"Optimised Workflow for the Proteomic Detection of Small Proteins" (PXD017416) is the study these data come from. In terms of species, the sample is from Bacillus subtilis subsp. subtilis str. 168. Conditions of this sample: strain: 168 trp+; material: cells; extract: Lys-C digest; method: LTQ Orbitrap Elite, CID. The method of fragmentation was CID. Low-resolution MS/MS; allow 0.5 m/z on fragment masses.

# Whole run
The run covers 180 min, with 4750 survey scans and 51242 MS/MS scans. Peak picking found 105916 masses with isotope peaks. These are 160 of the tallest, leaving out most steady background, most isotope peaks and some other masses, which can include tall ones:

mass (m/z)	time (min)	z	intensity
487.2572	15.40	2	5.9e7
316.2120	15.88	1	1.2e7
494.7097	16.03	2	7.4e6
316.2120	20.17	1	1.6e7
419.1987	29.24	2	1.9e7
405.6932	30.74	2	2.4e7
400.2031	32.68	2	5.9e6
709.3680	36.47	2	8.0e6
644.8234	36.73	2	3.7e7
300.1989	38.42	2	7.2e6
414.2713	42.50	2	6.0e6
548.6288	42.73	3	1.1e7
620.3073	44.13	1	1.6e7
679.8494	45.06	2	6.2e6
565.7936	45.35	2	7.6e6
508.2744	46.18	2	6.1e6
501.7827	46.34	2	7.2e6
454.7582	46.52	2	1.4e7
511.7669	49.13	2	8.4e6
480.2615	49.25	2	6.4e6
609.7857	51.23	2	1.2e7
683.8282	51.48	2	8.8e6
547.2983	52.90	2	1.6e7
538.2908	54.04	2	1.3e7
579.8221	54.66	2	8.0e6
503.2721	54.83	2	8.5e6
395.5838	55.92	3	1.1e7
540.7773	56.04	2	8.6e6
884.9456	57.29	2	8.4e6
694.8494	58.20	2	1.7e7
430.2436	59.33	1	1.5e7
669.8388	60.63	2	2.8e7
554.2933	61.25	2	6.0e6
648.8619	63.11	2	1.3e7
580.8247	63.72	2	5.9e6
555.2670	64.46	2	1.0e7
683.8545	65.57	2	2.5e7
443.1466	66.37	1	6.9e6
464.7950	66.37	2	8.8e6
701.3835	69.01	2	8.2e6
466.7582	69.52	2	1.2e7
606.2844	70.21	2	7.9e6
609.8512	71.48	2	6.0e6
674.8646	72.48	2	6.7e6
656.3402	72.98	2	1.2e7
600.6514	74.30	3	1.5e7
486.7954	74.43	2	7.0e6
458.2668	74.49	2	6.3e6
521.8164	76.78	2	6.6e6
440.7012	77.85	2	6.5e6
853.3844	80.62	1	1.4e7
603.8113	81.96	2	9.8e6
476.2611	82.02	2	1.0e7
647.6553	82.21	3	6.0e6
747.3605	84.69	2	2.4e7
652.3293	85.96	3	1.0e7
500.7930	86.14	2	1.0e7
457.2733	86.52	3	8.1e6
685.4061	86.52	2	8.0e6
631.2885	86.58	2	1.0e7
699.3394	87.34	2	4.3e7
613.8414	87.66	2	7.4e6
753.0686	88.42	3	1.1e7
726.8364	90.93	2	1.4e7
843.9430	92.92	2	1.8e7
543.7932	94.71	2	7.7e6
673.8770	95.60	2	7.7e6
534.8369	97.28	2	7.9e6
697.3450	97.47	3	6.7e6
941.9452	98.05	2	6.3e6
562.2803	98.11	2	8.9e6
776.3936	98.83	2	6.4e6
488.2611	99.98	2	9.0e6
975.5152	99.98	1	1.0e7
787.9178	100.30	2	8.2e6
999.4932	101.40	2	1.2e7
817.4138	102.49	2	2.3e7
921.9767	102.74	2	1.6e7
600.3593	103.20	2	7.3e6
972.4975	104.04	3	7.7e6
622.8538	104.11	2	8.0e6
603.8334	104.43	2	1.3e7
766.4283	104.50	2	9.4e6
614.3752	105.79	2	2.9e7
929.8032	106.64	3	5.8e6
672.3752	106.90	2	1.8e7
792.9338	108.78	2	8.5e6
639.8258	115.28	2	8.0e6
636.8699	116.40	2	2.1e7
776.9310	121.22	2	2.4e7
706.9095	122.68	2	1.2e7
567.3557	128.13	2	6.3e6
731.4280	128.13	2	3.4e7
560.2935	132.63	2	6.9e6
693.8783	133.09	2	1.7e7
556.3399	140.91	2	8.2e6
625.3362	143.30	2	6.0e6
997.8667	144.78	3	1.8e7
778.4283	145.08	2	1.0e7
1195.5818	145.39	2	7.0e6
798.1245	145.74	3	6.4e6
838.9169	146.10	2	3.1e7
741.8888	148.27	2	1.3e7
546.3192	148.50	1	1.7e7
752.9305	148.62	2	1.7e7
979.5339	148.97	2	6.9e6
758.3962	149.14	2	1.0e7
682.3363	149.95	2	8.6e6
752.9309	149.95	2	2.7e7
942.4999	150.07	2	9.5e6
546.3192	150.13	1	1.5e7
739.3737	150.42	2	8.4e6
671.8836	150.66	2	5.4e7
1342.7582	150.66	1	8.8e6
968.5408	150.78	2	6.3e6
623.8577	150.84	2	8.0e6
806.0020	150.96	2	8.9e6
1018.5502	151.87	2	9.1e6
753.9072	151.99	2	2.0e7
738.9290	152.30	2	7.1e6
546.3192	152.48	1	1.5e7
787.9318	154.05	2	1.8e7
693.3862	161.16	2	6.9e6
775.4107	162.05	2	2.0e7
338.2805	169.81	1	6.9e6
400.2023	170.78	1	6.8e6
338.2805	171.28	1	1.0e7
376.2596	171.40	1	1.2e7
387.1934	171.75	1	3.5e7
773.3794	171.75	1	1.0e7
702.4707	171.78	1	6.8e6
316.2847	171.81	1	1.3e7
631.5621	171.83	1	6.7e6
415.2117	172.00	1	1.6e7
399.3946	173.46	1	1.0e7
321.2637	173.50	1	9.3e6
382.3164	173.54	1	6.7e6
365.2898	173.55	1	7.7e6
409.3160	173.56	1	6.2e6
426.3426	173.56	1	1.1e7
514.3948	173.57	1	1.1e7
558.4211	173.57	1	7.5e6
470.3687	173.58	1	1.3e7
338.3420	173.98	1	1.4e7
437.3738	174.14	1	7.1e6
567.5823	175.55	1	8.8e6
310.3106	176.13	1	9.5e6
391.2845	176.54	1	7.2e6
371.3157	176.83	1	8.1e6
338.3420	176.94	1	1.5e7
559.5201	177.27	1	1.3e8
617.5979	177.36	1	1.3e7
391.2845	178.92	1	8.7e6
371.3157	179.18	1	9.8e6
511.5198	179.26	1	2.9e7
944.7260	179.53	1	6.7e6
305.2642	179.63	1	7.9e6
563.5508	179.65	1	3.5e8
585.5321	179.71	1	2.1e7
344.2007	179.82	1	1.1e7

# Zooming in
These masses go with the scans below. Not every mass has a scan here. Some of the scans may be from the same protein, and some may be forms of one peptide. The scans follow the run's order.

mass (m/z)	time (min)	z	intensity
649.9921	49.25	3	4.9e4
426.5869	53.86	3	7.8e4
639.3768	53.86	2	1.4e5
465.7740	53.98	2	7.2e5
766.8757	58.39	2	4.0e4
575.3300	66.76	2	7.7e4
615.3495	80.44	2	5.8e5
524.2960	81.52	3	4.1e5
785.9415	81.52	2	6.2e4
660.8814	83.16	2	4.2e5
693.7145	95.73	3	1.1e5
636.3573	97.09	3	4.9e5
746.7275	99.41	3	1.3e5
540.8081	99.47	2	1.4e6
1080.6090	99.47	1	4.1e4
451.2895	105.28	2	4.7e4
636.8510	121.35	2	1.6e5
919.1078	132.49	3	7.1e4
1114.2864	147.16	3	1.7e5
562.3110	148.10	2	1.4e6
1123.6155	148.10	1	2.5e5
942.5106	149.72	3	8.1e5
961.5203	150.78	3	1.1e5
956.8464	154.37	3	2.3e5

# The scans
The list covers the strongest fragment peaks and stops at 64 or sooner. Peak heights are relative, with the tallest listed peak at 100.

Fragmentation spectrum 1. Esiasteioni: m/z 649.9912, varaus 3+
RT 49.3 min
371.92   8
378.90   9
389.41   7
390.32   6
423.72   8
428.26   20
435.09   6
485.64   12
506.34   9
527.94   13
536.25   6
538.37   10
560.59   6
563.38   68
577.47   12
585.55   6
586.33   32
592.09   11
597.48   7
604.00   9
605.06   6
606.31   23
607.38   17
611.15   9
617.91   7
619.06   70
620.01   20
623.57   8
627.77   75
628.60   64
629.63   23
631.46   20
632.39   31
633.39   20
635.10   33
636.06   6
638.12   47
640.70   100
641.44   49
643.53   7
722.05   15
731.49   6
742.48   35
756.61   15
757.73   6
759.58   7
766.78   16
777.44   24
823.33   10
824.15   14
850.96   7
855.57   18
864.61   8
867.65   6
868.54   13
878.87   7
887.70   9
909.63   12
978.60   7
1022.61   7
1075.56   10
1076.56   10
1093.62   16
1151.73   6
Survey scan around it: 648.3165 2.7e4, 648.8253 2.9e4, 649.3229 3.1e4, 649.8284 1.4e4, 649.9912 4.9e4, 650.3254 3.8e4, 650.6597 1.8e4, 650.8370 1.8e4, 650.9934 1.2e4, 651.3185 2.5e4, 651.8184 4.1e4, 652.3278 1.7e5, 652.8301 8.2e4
Matched peaks: 506.34 y(4) | 777.44 y(7) | 389.41 y(7)++ | 864.61 y(8) | 978.60 y(9) | 1093.62 y(10) | 604.00 y(11)++ | 643.53 b(6) | 742.48 b(7) | 371.92 b(7)++ | 855.57 b(8) | 428.26 b(8)++ | 586.33 b(11)++ | 722.05 b(14)++ | 850.96 b(16)++ | 1075.56 y(10)-H2O | 538.37 y(10)-H2O++ | 577.47 b(11)-H2O++
Top candidate: TARADQVIDNSGTLEETK
ID confidence: almost certain

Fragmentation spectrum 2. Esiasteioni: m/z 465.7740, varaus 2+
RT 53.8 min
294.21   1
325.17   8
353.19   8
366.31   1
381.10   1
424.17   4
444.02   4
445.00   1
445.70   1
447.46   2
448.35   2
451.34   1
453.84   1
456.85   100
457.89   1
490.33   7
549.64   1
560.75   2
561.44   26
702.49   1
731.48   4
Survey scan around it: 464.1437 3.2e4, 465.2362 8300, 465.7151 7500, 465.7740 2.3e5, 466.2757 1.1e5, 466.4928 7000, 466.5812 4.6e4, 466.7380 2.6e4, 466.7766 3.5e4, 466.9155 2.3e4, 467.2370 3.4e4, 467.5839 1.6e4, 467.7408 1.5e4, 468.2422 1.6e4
Matched peaks: 490.33 y(4) | 561.44 y(5) | 731.48 y(7) | 353.19 b(4)-NH3 | 424.17 b(5)-NH3 | 456.85 prec-H2O++
Top candidate: QAGIAPVFK
ID confidence: almost certain

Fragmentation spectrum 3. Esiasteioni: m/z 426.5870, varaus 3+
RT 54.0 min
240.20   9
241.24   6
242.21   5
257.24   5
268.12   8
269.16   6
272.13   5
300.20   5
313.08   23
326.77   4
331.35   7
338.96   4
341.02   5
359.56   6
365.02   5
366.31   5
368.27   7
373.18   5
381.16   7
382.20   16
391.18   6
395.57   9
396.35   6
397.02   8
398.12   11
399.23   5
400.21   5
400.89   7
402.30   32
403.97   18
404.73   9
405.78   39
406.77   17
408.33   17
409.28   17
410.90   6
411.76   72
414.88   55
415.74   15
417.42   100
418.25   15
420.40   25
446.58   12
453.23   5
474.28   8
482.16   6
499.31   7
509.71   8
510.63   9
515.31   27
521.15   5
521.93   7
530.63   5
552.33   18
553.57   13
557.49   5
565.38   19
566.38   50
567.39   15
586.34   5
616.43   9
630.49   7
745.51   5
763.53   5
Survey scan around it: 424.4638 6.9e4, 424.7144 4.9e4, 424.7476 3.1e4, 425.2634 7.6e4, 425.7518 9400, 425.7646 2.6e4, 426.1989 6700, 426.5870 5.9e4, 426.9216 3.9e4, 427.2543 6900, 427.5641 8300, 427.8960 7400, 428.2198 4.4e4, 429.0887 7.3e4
Matched peaks: 331.35 y(3) | 402.30 y(4) | 515.31 y(5) | 616.43 y(6) | 499.31 b(4) | 763.53 b(6) | 382.20 b(6)++ | 474.28 b(8)++ | 566.38 b(10)++
Top candidate: KIEQYTIALAK
ID confidence: almost certain

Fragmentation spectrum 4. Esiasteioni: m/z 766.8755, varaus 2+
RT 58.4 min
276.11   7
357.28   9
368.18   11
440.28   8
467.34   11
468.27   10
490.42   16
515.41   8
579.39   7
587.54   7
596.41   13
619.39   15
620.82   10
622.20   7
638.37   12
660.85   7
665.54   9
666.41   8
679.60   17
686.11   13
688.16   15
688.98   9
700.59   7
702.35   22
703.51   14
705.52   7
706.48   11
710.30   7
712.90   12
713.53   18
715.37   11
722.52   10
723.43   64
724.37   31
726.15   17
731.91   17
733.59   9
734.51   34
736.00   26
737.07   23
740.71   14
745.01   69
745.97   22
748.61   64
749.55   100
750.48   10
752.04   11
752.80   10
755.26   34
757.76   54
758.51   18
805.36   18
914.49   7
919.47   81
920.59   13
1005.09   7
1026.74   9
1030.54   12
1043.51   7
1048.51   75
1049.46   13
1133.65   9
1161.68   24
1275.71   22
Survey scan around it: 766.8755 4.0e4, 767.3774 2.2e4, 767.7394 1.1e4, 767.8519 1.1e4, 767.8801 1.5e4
Matched peaks: 276.11 y(2) | 490.42 y(4) | 619.39 y(5) | 734.51 y(6) | 805.36 y(7) | 919.47 y(8) | 1048.51 y(9) | 1161.68 y(10) | 1275.71 y(11) | 638.37 y(11)++ | 688.16 y(12)++ | 914.49 b(9) | 1043.51 b(10) | 1030.54 y(9)-H2O | 467.34 b(5)-H2O | 596.41 b(6)-H2O | 710.30 b(7)-H2O | 757.76 prec-H2O++ | 920.59 y(8) isotope | 1049.46 y(9) isotope
Top candidate: ASVNLENADETIEK
ID confidence: almost certain

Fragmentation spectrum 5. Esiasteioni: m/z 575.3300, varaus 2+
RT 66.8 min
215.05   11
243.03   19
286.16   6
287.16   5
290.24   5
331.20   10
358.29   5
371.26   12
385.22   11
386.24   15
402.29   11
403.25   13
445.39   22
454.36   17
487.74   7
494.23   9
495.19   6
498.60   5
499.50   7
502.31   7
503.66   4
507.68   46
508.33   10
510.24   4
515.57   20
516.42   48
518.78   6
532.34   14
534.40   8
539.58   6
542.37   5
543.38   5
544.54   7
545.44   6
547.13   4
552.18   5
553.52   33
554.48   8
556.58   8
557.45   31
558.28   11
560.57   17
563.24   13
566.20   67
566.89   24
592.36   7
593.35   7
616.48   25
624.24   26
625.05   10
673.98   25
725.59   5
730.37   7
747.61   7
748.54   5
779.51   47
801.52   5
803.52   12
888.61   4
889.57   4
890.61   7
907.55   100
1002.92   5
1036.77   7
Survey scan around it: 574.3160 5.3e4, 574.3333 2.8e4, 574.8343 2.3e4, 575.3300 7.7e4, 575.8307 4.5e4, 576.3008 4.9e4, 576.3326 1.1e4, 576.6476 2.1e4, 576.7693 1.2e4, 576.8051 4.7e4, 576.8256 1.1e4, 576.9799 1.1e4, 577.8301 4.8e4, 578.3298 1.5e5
Compared with scan 3, this peptide measures about 128.09 Da lighter. Shared peaks include that scan's y(3), y(4) and y(6). Shifted by that mass: that scan's b(4) to 371.26 (b(3) here).
Matched peaks: 331.20 y(3) | 402.29 y(4) | 616.48 y(6) | 779.51 y(7) | 907.55 y(8) | 454.36 y(8)++ | 243.03 b(2) | 371.26 b(3) | 534.40 b(4) | 385.22 y(4)-NH3 | 890.61 y(8)-NH3 | 445.39 y(8)-H2O++ | 516.42 b(4)-H2O | 730.37 b(6)-H2O | 801.52 b(7)-H2O | 215.05 a(2) | 566.20 prec-H2O++
Top candidate: IEQYTIALAK
ID confidence: almost certain

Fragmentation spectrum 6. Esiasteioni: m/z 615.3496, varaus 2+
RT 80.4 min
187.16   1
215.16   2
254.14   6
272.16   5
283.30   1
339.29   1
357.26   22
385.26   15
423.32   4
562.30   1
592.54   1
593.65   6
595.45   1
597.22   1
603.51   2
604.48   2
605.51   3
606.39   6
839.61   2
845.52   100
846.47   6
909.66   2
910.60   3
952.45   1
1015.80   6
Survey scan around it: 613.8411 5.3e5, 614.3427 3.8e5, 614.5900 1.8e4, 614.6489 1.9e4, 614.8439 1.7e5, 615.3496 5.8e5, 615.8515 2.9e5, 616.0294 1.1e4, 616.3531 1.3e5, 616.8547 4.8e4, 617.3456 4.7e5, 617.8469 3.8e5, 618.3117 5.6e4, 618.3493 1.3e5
Matched peaks: 845.52 y(8) | 423.32 y(8)++ | 215.16 b(2) | 272.16 b(3) | 385.26 b(4) | 254.14 b(3)-H2O | 187.16 a(2) | 357.26 a(4) | 606.39 prec-H2O++ | 846.47 y(8) isotope
Top candidate: ITGIPMANLATK
ID confidence: highly likely

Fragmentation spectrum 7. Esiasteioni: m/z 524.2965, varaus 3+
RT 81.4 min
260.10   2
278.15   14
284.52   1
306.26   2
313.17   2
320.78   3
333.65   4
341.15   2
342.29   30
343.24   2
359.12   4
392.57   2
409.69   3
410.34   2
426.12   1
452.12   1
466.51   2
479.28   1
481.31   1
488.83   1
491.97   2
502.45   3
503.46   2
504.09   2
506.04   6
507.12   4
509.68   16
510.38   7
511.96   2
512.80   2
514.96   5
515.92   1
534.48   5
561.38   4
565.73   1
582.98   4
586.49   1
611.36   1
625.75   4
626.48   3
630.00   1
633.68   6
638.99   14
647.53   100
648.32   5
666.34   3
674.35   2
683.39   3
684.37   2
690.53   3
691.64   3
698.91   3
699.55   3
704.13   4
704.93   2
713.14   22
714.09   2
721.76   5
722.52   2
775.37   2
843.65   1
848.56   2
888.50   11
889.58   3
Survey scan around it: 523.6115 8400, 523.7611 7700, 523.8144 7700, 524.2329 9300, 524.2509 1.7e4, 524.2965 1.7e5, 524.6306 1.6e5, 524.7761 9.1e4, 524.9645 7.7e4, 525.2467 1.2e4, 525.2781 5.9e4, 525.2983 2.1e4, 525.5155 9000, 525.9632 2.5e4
Matched peaks: 278.15 y(2) | 561.38 y(5) | 674.35 y(6) | 888.50 y(8) | 502.45 y(9)++ | 313.17 b(2) | 683.39 b(5) | 342.29 b(5)++ | 506.04 b(8)++ | 534.48 b(9)++ | 582.98 b(10)++ | 647.53 b(11)++ | 713.14 b(12)++ | 666.34 b(5)-NH3 | 684.37 b(5) isotope | 889.58 y(8) isotope
Top candidate: [+43.0058]-LRRVDITLGPEMK
ID confidence: highly likely

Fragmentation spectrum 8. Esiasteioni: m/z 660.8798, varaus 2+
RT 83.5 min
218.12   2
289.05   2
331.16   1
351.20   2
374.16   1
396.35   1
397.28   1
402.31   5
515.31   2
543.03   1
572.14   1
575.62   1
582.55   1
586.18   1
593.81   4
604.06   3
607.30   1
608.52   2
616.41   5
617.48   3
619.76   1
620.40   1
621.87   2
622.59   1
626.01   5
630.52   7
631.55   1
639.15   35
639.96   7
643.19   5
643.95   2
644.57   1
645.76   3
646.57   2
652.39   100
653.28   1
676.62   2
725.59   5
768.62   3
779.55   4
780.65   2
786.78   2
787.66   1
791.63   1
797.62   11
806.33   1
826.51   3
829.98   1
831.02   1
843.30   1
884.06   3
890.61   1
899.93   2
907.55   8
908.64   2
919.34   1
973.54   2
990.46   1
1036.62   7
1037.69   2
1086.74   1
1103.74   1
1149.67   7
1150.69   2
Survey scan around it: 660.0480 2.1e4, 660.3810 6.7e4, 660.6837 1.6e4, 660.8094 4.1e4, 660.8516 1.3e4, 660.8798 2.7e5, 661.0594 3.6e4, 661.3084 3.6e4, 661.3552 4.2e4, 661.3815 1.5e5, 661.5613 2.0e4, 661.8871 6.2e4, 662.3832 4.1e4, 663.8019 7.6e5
Against scan 5, the neutral mass is about 171.10 Da heavier. Shared peaks include that scan's y(4), y(6), y(7) and y(8).
Matched peaks: 402.31 y(4) | 616.41 y(6) | 779.55 y(7) | 907.55 y(8) | 1036.62 y(9) | 1149.67 y(10) | 780.65 y(7) isotope | 908.64 y(8) isotope | 1037.69 y(9) isotope | 1150.69 y(10) isotope
Top candidate: [+43.0058]-KIEQYTIALAK
ID confidence: more likely than not
Also possible: K[+43.0058]IEQYTIALAK (less likely)
Same sequence; the site is what is uncertain.

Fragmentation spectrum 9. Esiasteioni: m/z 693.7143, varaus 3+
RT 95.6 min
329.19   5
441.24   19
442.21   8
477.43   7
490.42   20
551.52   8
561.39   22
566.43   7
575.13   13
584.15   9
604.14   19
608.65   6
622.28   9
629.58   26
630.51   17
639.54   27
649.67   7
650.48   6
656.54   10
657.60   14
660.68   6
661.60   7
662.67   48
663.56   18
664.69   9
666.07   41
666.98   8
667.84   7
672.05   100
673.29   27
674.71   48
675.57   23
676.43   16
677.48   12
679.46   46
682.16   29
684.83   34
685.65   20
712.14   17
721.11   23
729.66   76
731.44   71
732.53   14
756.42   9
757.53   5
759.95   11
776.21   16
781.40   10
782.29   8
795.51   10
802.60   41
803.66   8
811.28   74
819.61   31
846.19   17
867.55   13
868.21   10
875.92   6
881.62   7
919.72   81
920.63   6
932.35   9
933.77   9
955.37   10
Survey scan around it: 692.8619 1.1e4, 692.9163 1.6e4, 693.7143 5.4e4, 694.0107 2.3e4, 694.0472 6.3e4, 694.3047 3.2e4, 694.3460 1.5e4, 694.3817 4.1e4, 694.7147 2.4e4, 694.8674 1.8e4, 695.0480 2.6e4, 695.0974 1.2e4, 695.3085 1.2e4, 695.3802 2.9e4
Relative to scan 2, the neutral mass is about 1148.59 Da heavier. Recurring here: that scan's y(4), y(5) and y(7).
Matched peaks: 490.42 y(4) | 561.39 y(5) | 674.71 y(6) | 731.44 y(7) | 802.60 y(8) | 551.52 y(10)++ | 629.58 y(11)++ | 729.66 y(13)++ | 811.28 y(14)++ | 867.55 y(15)++ | 932.35 y(16)++ | 622.28 b(5) | 639.54 b(10)++ | 759.95 b(13)++ | 795.51 b(14)++ | 656.54 y(6)-H2O | 441.24 b(4)-H2O | 566.43 b(9)-H2O++ | 666.07 b(11)-H2O++ | 675.57 y(6) isotope | 732.53 y(7) isotope | 803.66 y(8) isotope
Top candidate: ESELYSLRK[+43.0058]QAGIAPVFK
ID confidence: highly likely

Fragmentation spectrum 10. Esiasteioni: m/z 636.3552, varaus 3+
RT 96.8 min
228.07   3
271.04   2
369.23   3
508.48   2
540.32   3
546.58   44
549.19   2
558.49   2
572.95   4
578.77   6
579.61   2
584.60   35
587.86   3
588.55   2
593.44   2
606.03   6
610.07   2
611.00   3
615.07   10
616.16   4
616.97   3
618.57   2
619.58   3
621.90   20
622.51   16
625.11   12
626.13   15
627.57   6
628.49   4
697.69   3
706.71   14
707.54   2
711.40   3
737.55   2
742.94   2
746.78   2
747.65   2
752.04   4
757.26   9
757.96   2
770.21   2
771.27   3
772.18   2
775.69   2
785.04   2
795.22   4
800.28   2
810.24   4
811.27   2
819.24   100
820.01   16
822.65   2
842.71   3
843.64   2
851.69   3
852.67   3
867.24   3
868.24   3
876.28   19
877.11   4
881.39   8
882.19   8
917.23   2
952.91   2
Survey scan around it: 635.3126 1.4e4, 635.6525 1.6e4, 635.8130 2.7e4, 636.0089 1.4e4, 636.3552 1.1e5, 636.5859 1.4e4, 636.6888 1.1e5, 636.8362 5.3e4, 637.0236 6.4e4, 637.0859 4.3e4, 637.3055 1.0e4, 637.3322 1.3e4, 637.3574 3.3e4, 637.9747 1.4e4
Matched peaks: 737.55 y(6) | 706.71 y(12)++ | 819.24 y(14)++ | 546.58 y(14)+++ | 876.28 y(15)++ | 584.60 y(15)+++ | 881.39 b(15)++
Top candidate: [+43.0058]-INPQHPVLIDRYLTGK
ID confidence: highly likely

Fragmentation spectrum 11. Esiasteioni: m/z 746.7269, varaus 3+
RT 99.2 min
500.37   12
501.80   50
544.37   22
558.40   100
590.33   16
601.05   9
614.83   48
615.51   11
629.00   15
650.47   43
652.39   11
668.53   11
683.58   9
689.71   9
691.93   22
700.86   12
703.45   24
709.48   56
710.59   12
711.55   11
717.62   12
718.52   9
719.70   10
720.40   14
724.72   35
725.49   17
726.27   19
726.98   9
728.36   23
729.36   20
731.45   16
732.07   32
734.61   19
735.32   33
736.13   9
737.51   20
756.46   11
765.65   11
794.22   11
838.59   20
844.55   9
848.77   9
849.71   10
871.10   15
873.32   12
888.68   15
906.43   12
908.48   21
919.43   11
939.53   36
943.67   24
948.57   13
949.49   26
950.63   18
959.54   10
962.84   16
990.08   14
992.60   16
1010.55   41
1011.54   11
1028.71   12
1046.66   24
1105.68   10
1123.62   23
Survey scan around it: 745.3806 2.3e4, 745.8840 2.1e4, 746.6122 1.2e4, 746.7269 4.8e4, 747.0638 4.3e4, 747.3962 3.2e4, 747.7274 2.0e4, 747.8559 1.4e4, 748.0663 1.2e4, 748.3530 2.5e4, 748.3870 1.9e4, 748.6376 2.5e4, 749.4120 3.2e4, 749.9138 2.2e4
Matched peaks: 652.39 y(6) | 709.48 y(7) | 838.59 y(8) | 939.53 y(9) | 1010.55 y(10) | 1123.62 y(11) | 501.80 b(8)++ | 558.40 b(9)++ | 614.83 b(10)++ | 650.47 b(11)++ | 700.86 b(12)++ | 765.65 b(13)++ | 794.22 b(14)++ | 844.55 b(15)++ | 908.48 b(17)++ | 990.08 b(18)++ | 1046.66 b(19)++ | 710.59 y(7) isotope | 1011.54 y(10) isotope
Top candidate: [+43.0058]-RFHAIGYNILATEGTAGYLK
ID confidence: more likely than not

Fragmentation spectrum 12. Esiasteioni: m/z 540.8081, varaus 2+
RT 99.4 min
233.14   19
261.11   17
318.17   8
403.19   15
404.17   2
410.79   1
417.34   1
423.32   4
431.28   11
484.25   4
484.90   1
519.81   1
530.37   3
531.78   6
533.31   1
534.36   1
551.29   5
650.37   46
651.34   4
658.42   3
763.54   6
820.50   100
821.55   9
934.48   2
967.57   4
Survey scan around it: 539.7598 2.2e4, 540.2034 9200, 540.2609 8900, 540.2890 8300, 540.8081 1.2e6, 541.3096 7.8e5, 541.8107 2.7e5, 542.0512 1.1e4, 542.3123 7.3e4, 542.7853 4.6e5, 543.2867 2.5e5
Matched peaks: 423.32 y(3) | 551.29 y(4) | 650.37 y(5) | 763.54 y(6) | 820.50 y(7) | 967.57 y(8) | 484.25 y(8)++ | 261.11 b(2) | 318.17 b(3) | 431.28 b(4) | 530.37 b(5) | 658.42 b(6) | 934.48 b(8) | 533.31 y(4)-H2O | 233.14 a(2) | 531.78 prec-H2O++ | 651.34 y(5) isotope | 821.55 y(7) isotope
Top candidate: LFGIVQFEK
ID confidence: almost certain

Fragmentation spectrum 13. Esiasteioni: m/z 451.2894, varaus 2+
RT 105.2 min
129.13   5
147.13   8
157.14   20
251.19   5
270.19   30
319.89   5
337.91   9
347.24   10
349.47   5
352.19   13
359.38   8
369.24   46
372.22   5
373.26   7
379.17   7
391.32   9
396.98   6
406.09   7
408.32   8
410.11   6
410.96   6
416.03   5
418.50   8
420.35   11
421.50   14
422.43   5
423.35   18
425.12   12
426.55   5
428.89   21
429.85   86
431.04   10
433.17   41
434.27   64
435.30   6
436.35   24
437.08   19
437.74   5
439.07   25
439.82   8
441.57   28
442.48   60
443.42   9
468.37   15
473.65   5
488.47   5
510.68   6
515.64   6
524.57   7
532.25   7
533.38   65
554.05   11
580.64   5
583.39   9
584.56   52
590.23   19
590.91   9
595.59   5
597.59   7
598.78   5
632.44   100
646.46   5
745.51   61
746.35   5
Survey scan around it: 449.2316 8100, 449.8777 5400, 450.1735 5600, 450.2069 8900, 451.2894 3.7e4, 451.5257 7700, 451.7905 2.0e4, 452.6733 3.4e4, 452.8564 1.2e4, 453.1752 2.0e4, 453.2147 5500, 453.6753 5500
Matched peaks: 147.13 y(1) | 347.24 y(3) | 434.27 y(4) | 533.38 y(5) | 632.44 y(6) | 745.51 y(7) | 373.26 y(7)++ | 157.14 b(1) | 270.19 b(2) | 369.24 b(3) | 468.37 b(4) | 442.48 prec-H2O++ | 435.30 y(4) isotope | 746.35 y(7) isotope
Top candidate: [+43.0058]-IIVVSVTK
ID confidence: highly likely

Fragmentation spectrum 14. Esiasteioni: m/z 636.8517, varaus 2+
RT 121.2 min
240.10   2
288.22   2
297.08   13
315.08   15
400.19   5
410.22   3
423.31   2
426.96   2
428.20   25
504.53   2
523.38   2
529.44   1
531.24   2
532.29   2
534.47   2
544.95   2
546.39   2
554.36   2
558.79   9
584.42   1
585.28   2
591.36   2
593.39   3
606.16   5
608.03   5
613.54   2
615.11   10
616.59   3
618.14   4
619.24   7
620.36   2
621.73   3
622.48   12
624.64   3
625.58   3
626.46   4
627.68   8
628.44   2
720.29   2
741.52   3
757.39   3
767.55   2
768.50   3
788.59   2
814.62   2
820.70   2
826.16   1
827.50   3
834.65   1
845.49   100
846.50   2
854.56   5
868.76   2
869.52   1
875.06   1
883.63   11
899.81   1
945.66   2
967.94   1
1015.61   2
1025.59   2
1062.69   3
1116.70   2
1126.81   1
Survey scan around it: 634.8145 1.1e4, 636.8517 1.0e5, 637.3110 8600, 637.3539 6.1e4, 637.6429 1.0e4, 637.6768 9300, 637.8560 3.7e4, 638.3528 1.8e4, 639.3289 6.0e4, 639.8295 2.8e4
Against scan 6, this peptide measures about 43.00 Da heavier. The peaks in common include that scan's y(8) and y(8)++. Shifted by that mass: scan 6's b(3) to 315.08, b(4) to 428.20.
Matched peaks: 546.39 y(5) | 845.49 y(8) | 423.31 y(8)++ | 1015.61 y(10) | 558.79 y(11)++ | 315.08 b(3) | 428.20 b(4) | 827.50 y(8)-H2O | 240.10 b(2)-H2O | 297.08 b(3)-H2O | 410.22 b(4)-H2O | 400.19 a(4) | 846.50 y(8) isotope
Top candidate: [+43.0058]-ITGIPMANLATK
ID confidence: highly likely

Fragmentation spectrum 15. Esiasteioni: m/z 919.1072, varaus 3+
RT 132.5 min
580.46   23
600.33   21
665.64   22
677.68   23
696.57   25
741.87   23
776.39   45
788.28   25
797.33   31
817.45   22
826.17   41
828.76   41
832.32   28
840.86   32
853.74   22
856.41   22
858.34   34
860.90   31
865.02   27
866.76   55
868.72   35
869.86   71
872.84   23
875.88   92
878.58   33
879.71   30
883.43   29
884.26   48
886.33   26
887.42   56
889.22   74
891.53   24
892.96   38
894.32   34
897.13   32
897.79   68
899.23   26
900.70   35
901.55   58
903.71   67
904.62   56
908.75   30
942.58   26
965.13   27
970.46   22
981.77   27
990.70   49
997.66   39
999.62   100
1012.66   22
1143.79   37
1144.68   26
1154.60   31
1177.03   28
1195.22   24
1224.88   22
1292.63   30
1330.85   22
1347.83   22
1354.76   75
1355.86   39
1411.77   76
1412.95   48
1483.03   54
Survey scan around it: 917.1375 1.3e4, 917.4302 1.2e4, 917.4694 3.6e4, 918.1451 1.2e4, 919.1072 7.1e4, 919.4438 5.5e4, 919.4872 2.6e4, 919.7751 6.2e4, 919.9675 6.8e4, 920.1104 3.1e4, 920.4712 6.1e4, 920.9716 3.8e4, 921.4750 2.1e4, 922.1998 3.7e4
Matched peaks: 696.57 y(6) | 999.62 y(9) | 600.33 y(11)++ | 884.26 y(16)++ | 990.70 y(18)++ | 1292.63 y(24)++ | 776.39 b(7) | 1330.85 b(12) | 970.46 b(9)-H2O | 1195.22 b(22)-H2O++
Top candidate: [+43.0058]-QAGYEAIIVNNNPETVSTDFSISDK
ID confidence: less likely

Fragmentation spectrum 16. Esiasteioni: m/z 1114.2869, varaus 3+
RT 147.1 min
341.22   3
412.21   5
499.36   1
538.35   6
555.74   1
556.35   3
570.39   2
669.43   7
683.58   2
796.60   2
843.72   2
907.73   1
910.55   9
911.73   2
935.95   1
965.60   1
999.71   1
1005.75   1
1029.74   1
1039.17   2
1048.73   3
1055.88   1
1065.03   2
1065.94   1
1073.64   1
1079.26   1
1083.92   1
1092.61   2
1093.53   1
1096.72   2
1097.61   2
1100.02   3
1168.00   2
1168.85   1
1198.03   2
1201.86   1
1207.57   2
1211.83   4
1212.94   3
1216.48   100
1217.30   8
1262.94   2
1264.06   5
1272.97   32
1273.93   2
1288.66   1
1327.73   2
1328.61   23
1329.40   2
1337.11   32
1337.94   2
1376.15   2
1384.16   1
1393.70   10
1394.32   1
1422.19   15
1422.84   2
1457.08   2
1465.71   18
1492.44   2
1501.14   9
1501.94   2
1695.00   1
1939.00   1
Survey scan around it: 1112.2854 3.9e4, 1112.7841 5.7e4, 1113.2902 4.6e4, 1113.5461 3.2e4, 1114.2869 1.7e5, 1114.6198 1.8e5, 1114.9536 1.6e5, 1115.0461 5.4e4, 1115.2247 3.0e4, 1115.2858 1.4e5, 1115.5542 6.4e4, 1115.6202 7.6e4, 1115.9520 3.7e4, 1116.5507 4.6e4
Matched peaks: 1216.48 y(23)++ | 1272.97 y(24)++ | 1337.11 y(25)++ | 1393.70 y(26)++ | 1422.19 y(27)++ | 1465.71 y(28)++ | 1501.14 y(29)++ | 341.22 b(3) | 412.21 b(4) | 556.35 b(6) | 669.43 b(7) | 910.55 b(9) | 1328.61 y(25)-NH3++ | 538.35 b(6)-H2O | 911.73 b(9) isotope
Top candidate: [+43.0058]-ALIASGIQIPNYGSVLLTVADKDKEEGLAIAK
ID confidence: about even

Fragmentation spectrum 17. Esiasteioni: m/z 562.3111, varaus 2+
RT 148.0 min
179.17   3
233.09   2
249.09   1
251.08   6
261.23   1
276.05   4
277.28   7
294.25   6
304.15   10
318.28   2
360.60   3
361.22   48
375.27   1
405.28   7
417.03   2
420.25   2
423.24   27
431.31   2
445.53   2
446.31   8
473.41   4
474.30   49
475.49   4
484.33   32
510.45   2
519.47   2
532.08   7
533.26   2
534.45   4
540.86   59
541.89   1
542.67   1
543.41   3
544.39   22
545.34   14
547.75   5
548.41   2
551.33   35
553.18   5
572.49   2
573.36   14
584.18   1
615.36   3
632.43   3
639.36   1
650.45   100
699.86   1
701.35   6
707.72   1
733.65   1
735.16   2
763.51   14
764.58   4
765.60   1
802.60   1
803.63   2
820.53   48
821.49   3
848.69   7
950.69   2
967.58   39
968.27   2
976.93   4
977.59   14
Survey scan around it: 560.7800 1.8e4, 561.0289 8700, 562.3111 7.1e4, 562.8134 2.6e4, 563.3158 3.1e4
Compared with scan 12, this peptide measures about 43.01 Da heavier. The peaks in common include that scan's y(3), y(4), y(5), y(6), y(7), y(8) and y(8)++. Moved by the same mass: scan 12's b(2) to 304.15, b(3) to 361.22, b(4) to 474.30, b(5) to 573.36, b(6) to 701.35.
Matched peaks: 423.24 y(3) | 551.33 y(4) | 650.45 y(5) | 763.51 y(6) | 820.53 y(7) | 967.58 y(8) | 484.33 y(8)++ | 304.15 b(2) | 361.22 b(3) | 474.30 b(4) | 573.36 b(5) | 701.35 b(6) | 977.59 b(8) | 405.28 y(3)-H2O | 632.43 y(5)-H2O | 446.31 a(4) | 475.49 b(4) isotope | 764.58 y(6) isotope | 821.49 y(7) isotope
Top candidate: [+43.0058]-LFGIVQFEK
ID confidence: highly likely

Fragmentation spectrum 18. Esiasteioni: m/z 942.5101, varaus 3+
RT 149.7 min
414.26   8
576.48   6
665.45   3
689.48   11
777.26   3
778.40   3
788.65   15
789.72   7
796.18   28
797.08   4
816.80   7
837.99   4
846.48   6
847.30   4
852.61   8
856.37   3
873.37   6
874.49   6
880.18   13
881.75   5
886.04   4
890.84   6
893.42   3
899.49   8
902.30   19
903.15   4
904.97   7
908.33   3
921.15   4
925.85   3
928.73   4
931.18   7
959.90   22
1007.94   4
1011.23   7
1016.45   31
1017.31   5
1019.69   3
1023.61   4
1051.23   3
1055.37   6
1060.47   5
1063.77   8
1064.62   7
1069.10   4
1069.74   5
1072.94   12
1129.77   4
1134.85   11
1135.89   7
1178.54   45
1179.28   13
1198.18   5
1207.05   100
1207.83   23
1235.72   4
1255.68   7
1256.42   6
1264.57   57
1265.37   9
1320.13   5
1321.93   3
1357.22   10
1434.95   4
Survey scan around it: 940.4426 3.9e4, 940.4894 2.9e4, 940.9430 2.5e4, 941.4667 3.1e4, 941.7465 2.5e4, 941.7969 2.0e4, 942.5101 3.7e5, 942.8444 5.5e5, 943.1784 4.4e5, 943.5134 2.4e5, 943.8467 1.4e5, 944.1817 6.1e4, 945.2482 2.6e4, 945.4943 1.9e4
Matched peaks: 576.48 y(5) | 689.48 y(6) | 788.65 y(7) | 1063.77 y(9) | 1134.85 y(10) | 1434.95 y(13) | 796.18 y(14)++ | 852.61 y(15)++ | 902.30 y(16)++ | 959.90 y(17)++ | 1016.45 y(18)++ | 1072.94 y(19)++ | 1129.77 y(20)++ | 1178.54 y(21)++ | 1207.05 y(22)++ | 1264.57 y(23)++ | 414.26 b(4) | 1023.61 b(10) | 1235.72 b(12) | 1019.69 b(19)++ | 880.18 y(24)-H2O+++ | 665.45 b(7)-NH3 | 789.72 y(7) isotope | 1064.62 y(9) isotope | 1135.89 y(10) isotope
Top candidate: IGQDGPNLLDVIRNGEAQFVINTLTK
ID confidence: almost certain

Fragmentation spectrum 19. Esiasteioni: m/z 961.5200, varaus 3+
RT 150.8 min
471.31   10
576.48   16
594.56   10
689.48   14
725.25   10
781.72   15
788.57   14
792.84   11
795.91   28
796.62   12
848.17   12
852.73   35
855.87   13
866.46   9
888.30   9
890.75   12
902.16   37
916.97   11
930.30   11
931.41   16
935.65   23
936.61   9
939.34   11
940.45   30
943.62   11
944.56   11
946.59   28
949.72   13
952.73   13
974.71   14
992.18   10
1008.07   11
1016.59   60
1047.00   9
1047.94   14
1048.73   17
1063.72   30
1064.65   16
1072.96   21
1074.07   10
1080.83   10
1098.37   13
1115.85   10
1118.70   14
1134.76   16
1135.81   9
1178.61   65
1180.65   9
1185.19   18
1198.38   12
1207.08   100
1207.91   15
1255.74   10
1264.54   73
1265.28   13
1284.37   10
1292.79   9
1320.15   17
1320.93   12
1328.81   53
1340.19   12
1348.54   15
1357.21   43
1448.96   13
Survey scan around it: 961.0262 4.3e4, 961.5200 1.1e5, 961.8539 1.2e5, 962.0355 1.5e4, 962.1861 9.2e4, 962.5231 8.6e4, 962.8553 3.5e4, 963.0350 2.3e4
Against scan 18, the neutral mass is about 57.03 Da heavier. Recurring here: scan 18's y(9), y(10), y(15)++, y(16)++, y(19)++, y(21)++, y(22)++ and y(23)++. Moved by the same mass: scan 18's b(4) to 471.31, b(12) to 1292.79.
Matched peaks: 576.48 y(5) | 689.48 y(6) | 788.57 y(7) | 935.65 y(8) | 1063.72 y(9) | 1134.76 y(10) | 852.73 y(15)++ | 902.16 y(16)++ | 1072.96 y(19)++ | 1178.61 y(21)++ | 1207.08 y(22)++ | 1264.54 y(23)++ | 1357.21 y(25)++ | 471.31 b(4) | 1292.79 b(12) | 1448.96 b(13) | 725.25 b(13)++ | 974.71 b(18)++ | 936.61 y(8) isotope | 1064.65 y(9) isotope | 1135.81 y(10) isotope
Top candidate: [+57.0215]-IGQDGPNLLDVIRNGEAQFVINTLTK
ID confidence: more likely than not

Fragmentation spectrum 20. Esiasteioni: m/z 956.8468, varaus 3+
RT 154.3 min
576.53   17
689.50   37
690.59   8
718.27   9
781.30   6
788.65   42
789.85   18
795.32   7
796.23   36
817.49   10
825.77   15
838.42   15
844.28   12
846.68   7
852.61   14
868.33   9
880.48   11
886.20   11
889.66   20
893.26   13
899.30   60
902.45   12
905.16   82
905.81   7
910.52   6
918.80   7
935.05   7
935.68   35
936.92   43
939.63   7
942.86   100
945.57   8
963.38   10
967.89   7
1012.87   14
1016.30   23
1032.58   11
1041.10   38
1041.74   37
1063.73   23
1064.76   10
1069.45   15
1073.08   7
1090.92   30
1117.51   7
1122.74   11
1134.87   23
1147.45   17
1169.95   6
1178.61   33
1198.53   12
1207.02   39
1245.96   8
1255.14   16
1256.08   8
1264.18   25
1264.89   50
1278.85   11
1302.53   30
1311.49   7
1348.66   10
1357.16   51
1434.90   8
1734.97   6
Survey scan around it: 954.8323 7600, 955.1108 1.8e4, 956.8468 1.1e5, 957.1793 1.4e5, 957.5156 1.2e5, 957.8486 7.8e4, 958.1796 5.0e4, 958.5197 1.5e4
Relative to scan 18, the neutral mass is about 43.01 Da heavier. Recurring here: scan 18's y(10), y(14)++, y(15)++, y(16)++, y(18)++, y(19)++, y(21)++ and y(22)++. Moved by the same mass, divided by the ion's charge: scan 18's b(12) to 1278.85, b(19)++ to 1041.10.
Matched peaks: 576.53 y(5) | 689.50 y(6) | 788.65 y(7) | 935.68 y(8) | 1063.73 y(9) | 1134.87 y(10) | 796.23 y(14)++ | 852.61 y(15)++ | 902.45 y(16)++ | 1016.30 y(18)++ | 1073.08 y(19)++ | 1178.61 y(21)++ | 1207.02 y(22)++ | 886.20 y(24)+++ | 1357.16 y(25)++ | 905.16 y(25)+++ | 838.42 b(8) | 1278.85 b(12) | 1734.97 b(16) | 868.33 b(16)++ | 967.89 b(18)++ | 1041.10 b(19)++ | 1090.92 b(20)++ | 1147.45 b(21)++ | 1311.49 b(24)++ | 918.80 y(8)-NH3 | 893.26 y(16)-H2O++ | 1302.53 b(24)-H2O++ | 718.27 y(13)++ or b(13)++ | 1245.96 b(23)-H2O++ or y(11)-H2O | 1434.90 y(13) or b(13) | 690.59 y(6) isotope | 1064.76 y(9) isotope
Top candidate: [+43.0058]-IGQDGPNLLDVIRNGEAQFVINTLTK
ID confidence: about even

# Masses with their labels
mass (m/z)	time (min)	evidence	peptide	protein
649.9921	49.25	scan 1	TARADQVIDNSGTLEETK	coaE
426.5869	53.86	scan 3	KIEQYTIALAK	pyrAB
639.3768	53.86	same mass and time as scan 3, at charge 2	KIEQYTIALAK	pyrAB
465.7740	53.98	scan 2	QAGIAPVFK	pyrAB
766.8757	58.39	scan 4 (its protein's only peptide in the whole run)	ASVNLENADETIEK	cdaR (rests on one peptide)
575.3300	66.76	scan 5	IEQYTIALAK	pyrAB
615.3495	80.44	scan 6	ITGIPMANLATK	pyrAB
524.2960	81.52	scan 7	[+43.0058]-LRRVDITLGPEMK	pyrAB
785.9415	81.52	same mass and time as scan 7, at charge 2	[+43.0058]-LRRVDITLGPEMK	pyrAB
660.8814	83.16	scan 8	[+43.0058]-KIEQYTIALAK (site uncertain)	pyrAB
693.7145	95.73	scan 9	ESELYSLRK[+43.0058]QAGIAPVFK	pyrAB
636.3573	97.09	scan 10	[+43.0058]-INPQHPVLIDRYLTGK	pyrAB
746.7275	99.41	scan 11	[+43.0058]-RFHAIGYNILATEGTAGYLK (uncertain)	pyrAB, if the peptide is right
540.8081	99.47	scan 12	LFGIVQFEK	pyrAB
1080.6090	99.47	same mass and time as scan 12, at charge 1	LFGIVQFEK	pyrAB
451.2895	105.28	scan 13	[+43.0058]-IIVVSVTK	coaE
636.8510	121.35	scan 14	[+43.0058]-ITGIPMANLATK	pyrAB
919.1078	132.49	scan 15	[+43.0058]-QAGYEAIIVNNNPETVSTDFSISDK (only a guess)	pyrAB, if the peptide is right
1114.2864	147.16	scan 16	[+43.0058]-ALIASGIQIPNYGSVLLTVADKDKEEGLAIAK (only a guess)	pyrAB, if the peptide is right
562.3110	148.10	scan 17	[+43.0058]-LFGIVQFEK	pyrAB
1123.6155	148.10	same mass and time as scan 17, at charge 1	[+43.0058]-LFGIVQFEK	pyrAB
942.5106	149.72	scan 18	IGQDGPNLLDVIRNGEAQFVINTLTK	pyrAB
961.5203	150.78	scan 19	[+57.0215]-IGQDGPNLLDVIRNGEAQFVINTLTK (uncertain)	pyrAB, if the peptide is right
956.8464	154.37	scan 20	[+43.0058]-IGQDGPNLLDVIRNGEAQFVINTLTK (uncertain)	pyrAB, if the peptide is right

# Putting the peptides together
- Scans 1 and 13: 2 peptides of Dephospho-CoA kinase (coaE, O34932). These scans cover residues 130-137 and 169-186 of its 197 residues.
- Scans 2, 3, 5, 6, 7, 8, 9, 10, 12, 14, 17 and 18: 9 peptides of Carbamoyl phosphate synthase pyrimidine-specific large chain (pyrAB, P25994). These scans cover residues 462-470, 503-520, 736-751, 799-809, 847-858, 893-905 and 987-1012 of its 1071 residues. Scans 11, 15, 16, 19 and 20 may belong here too.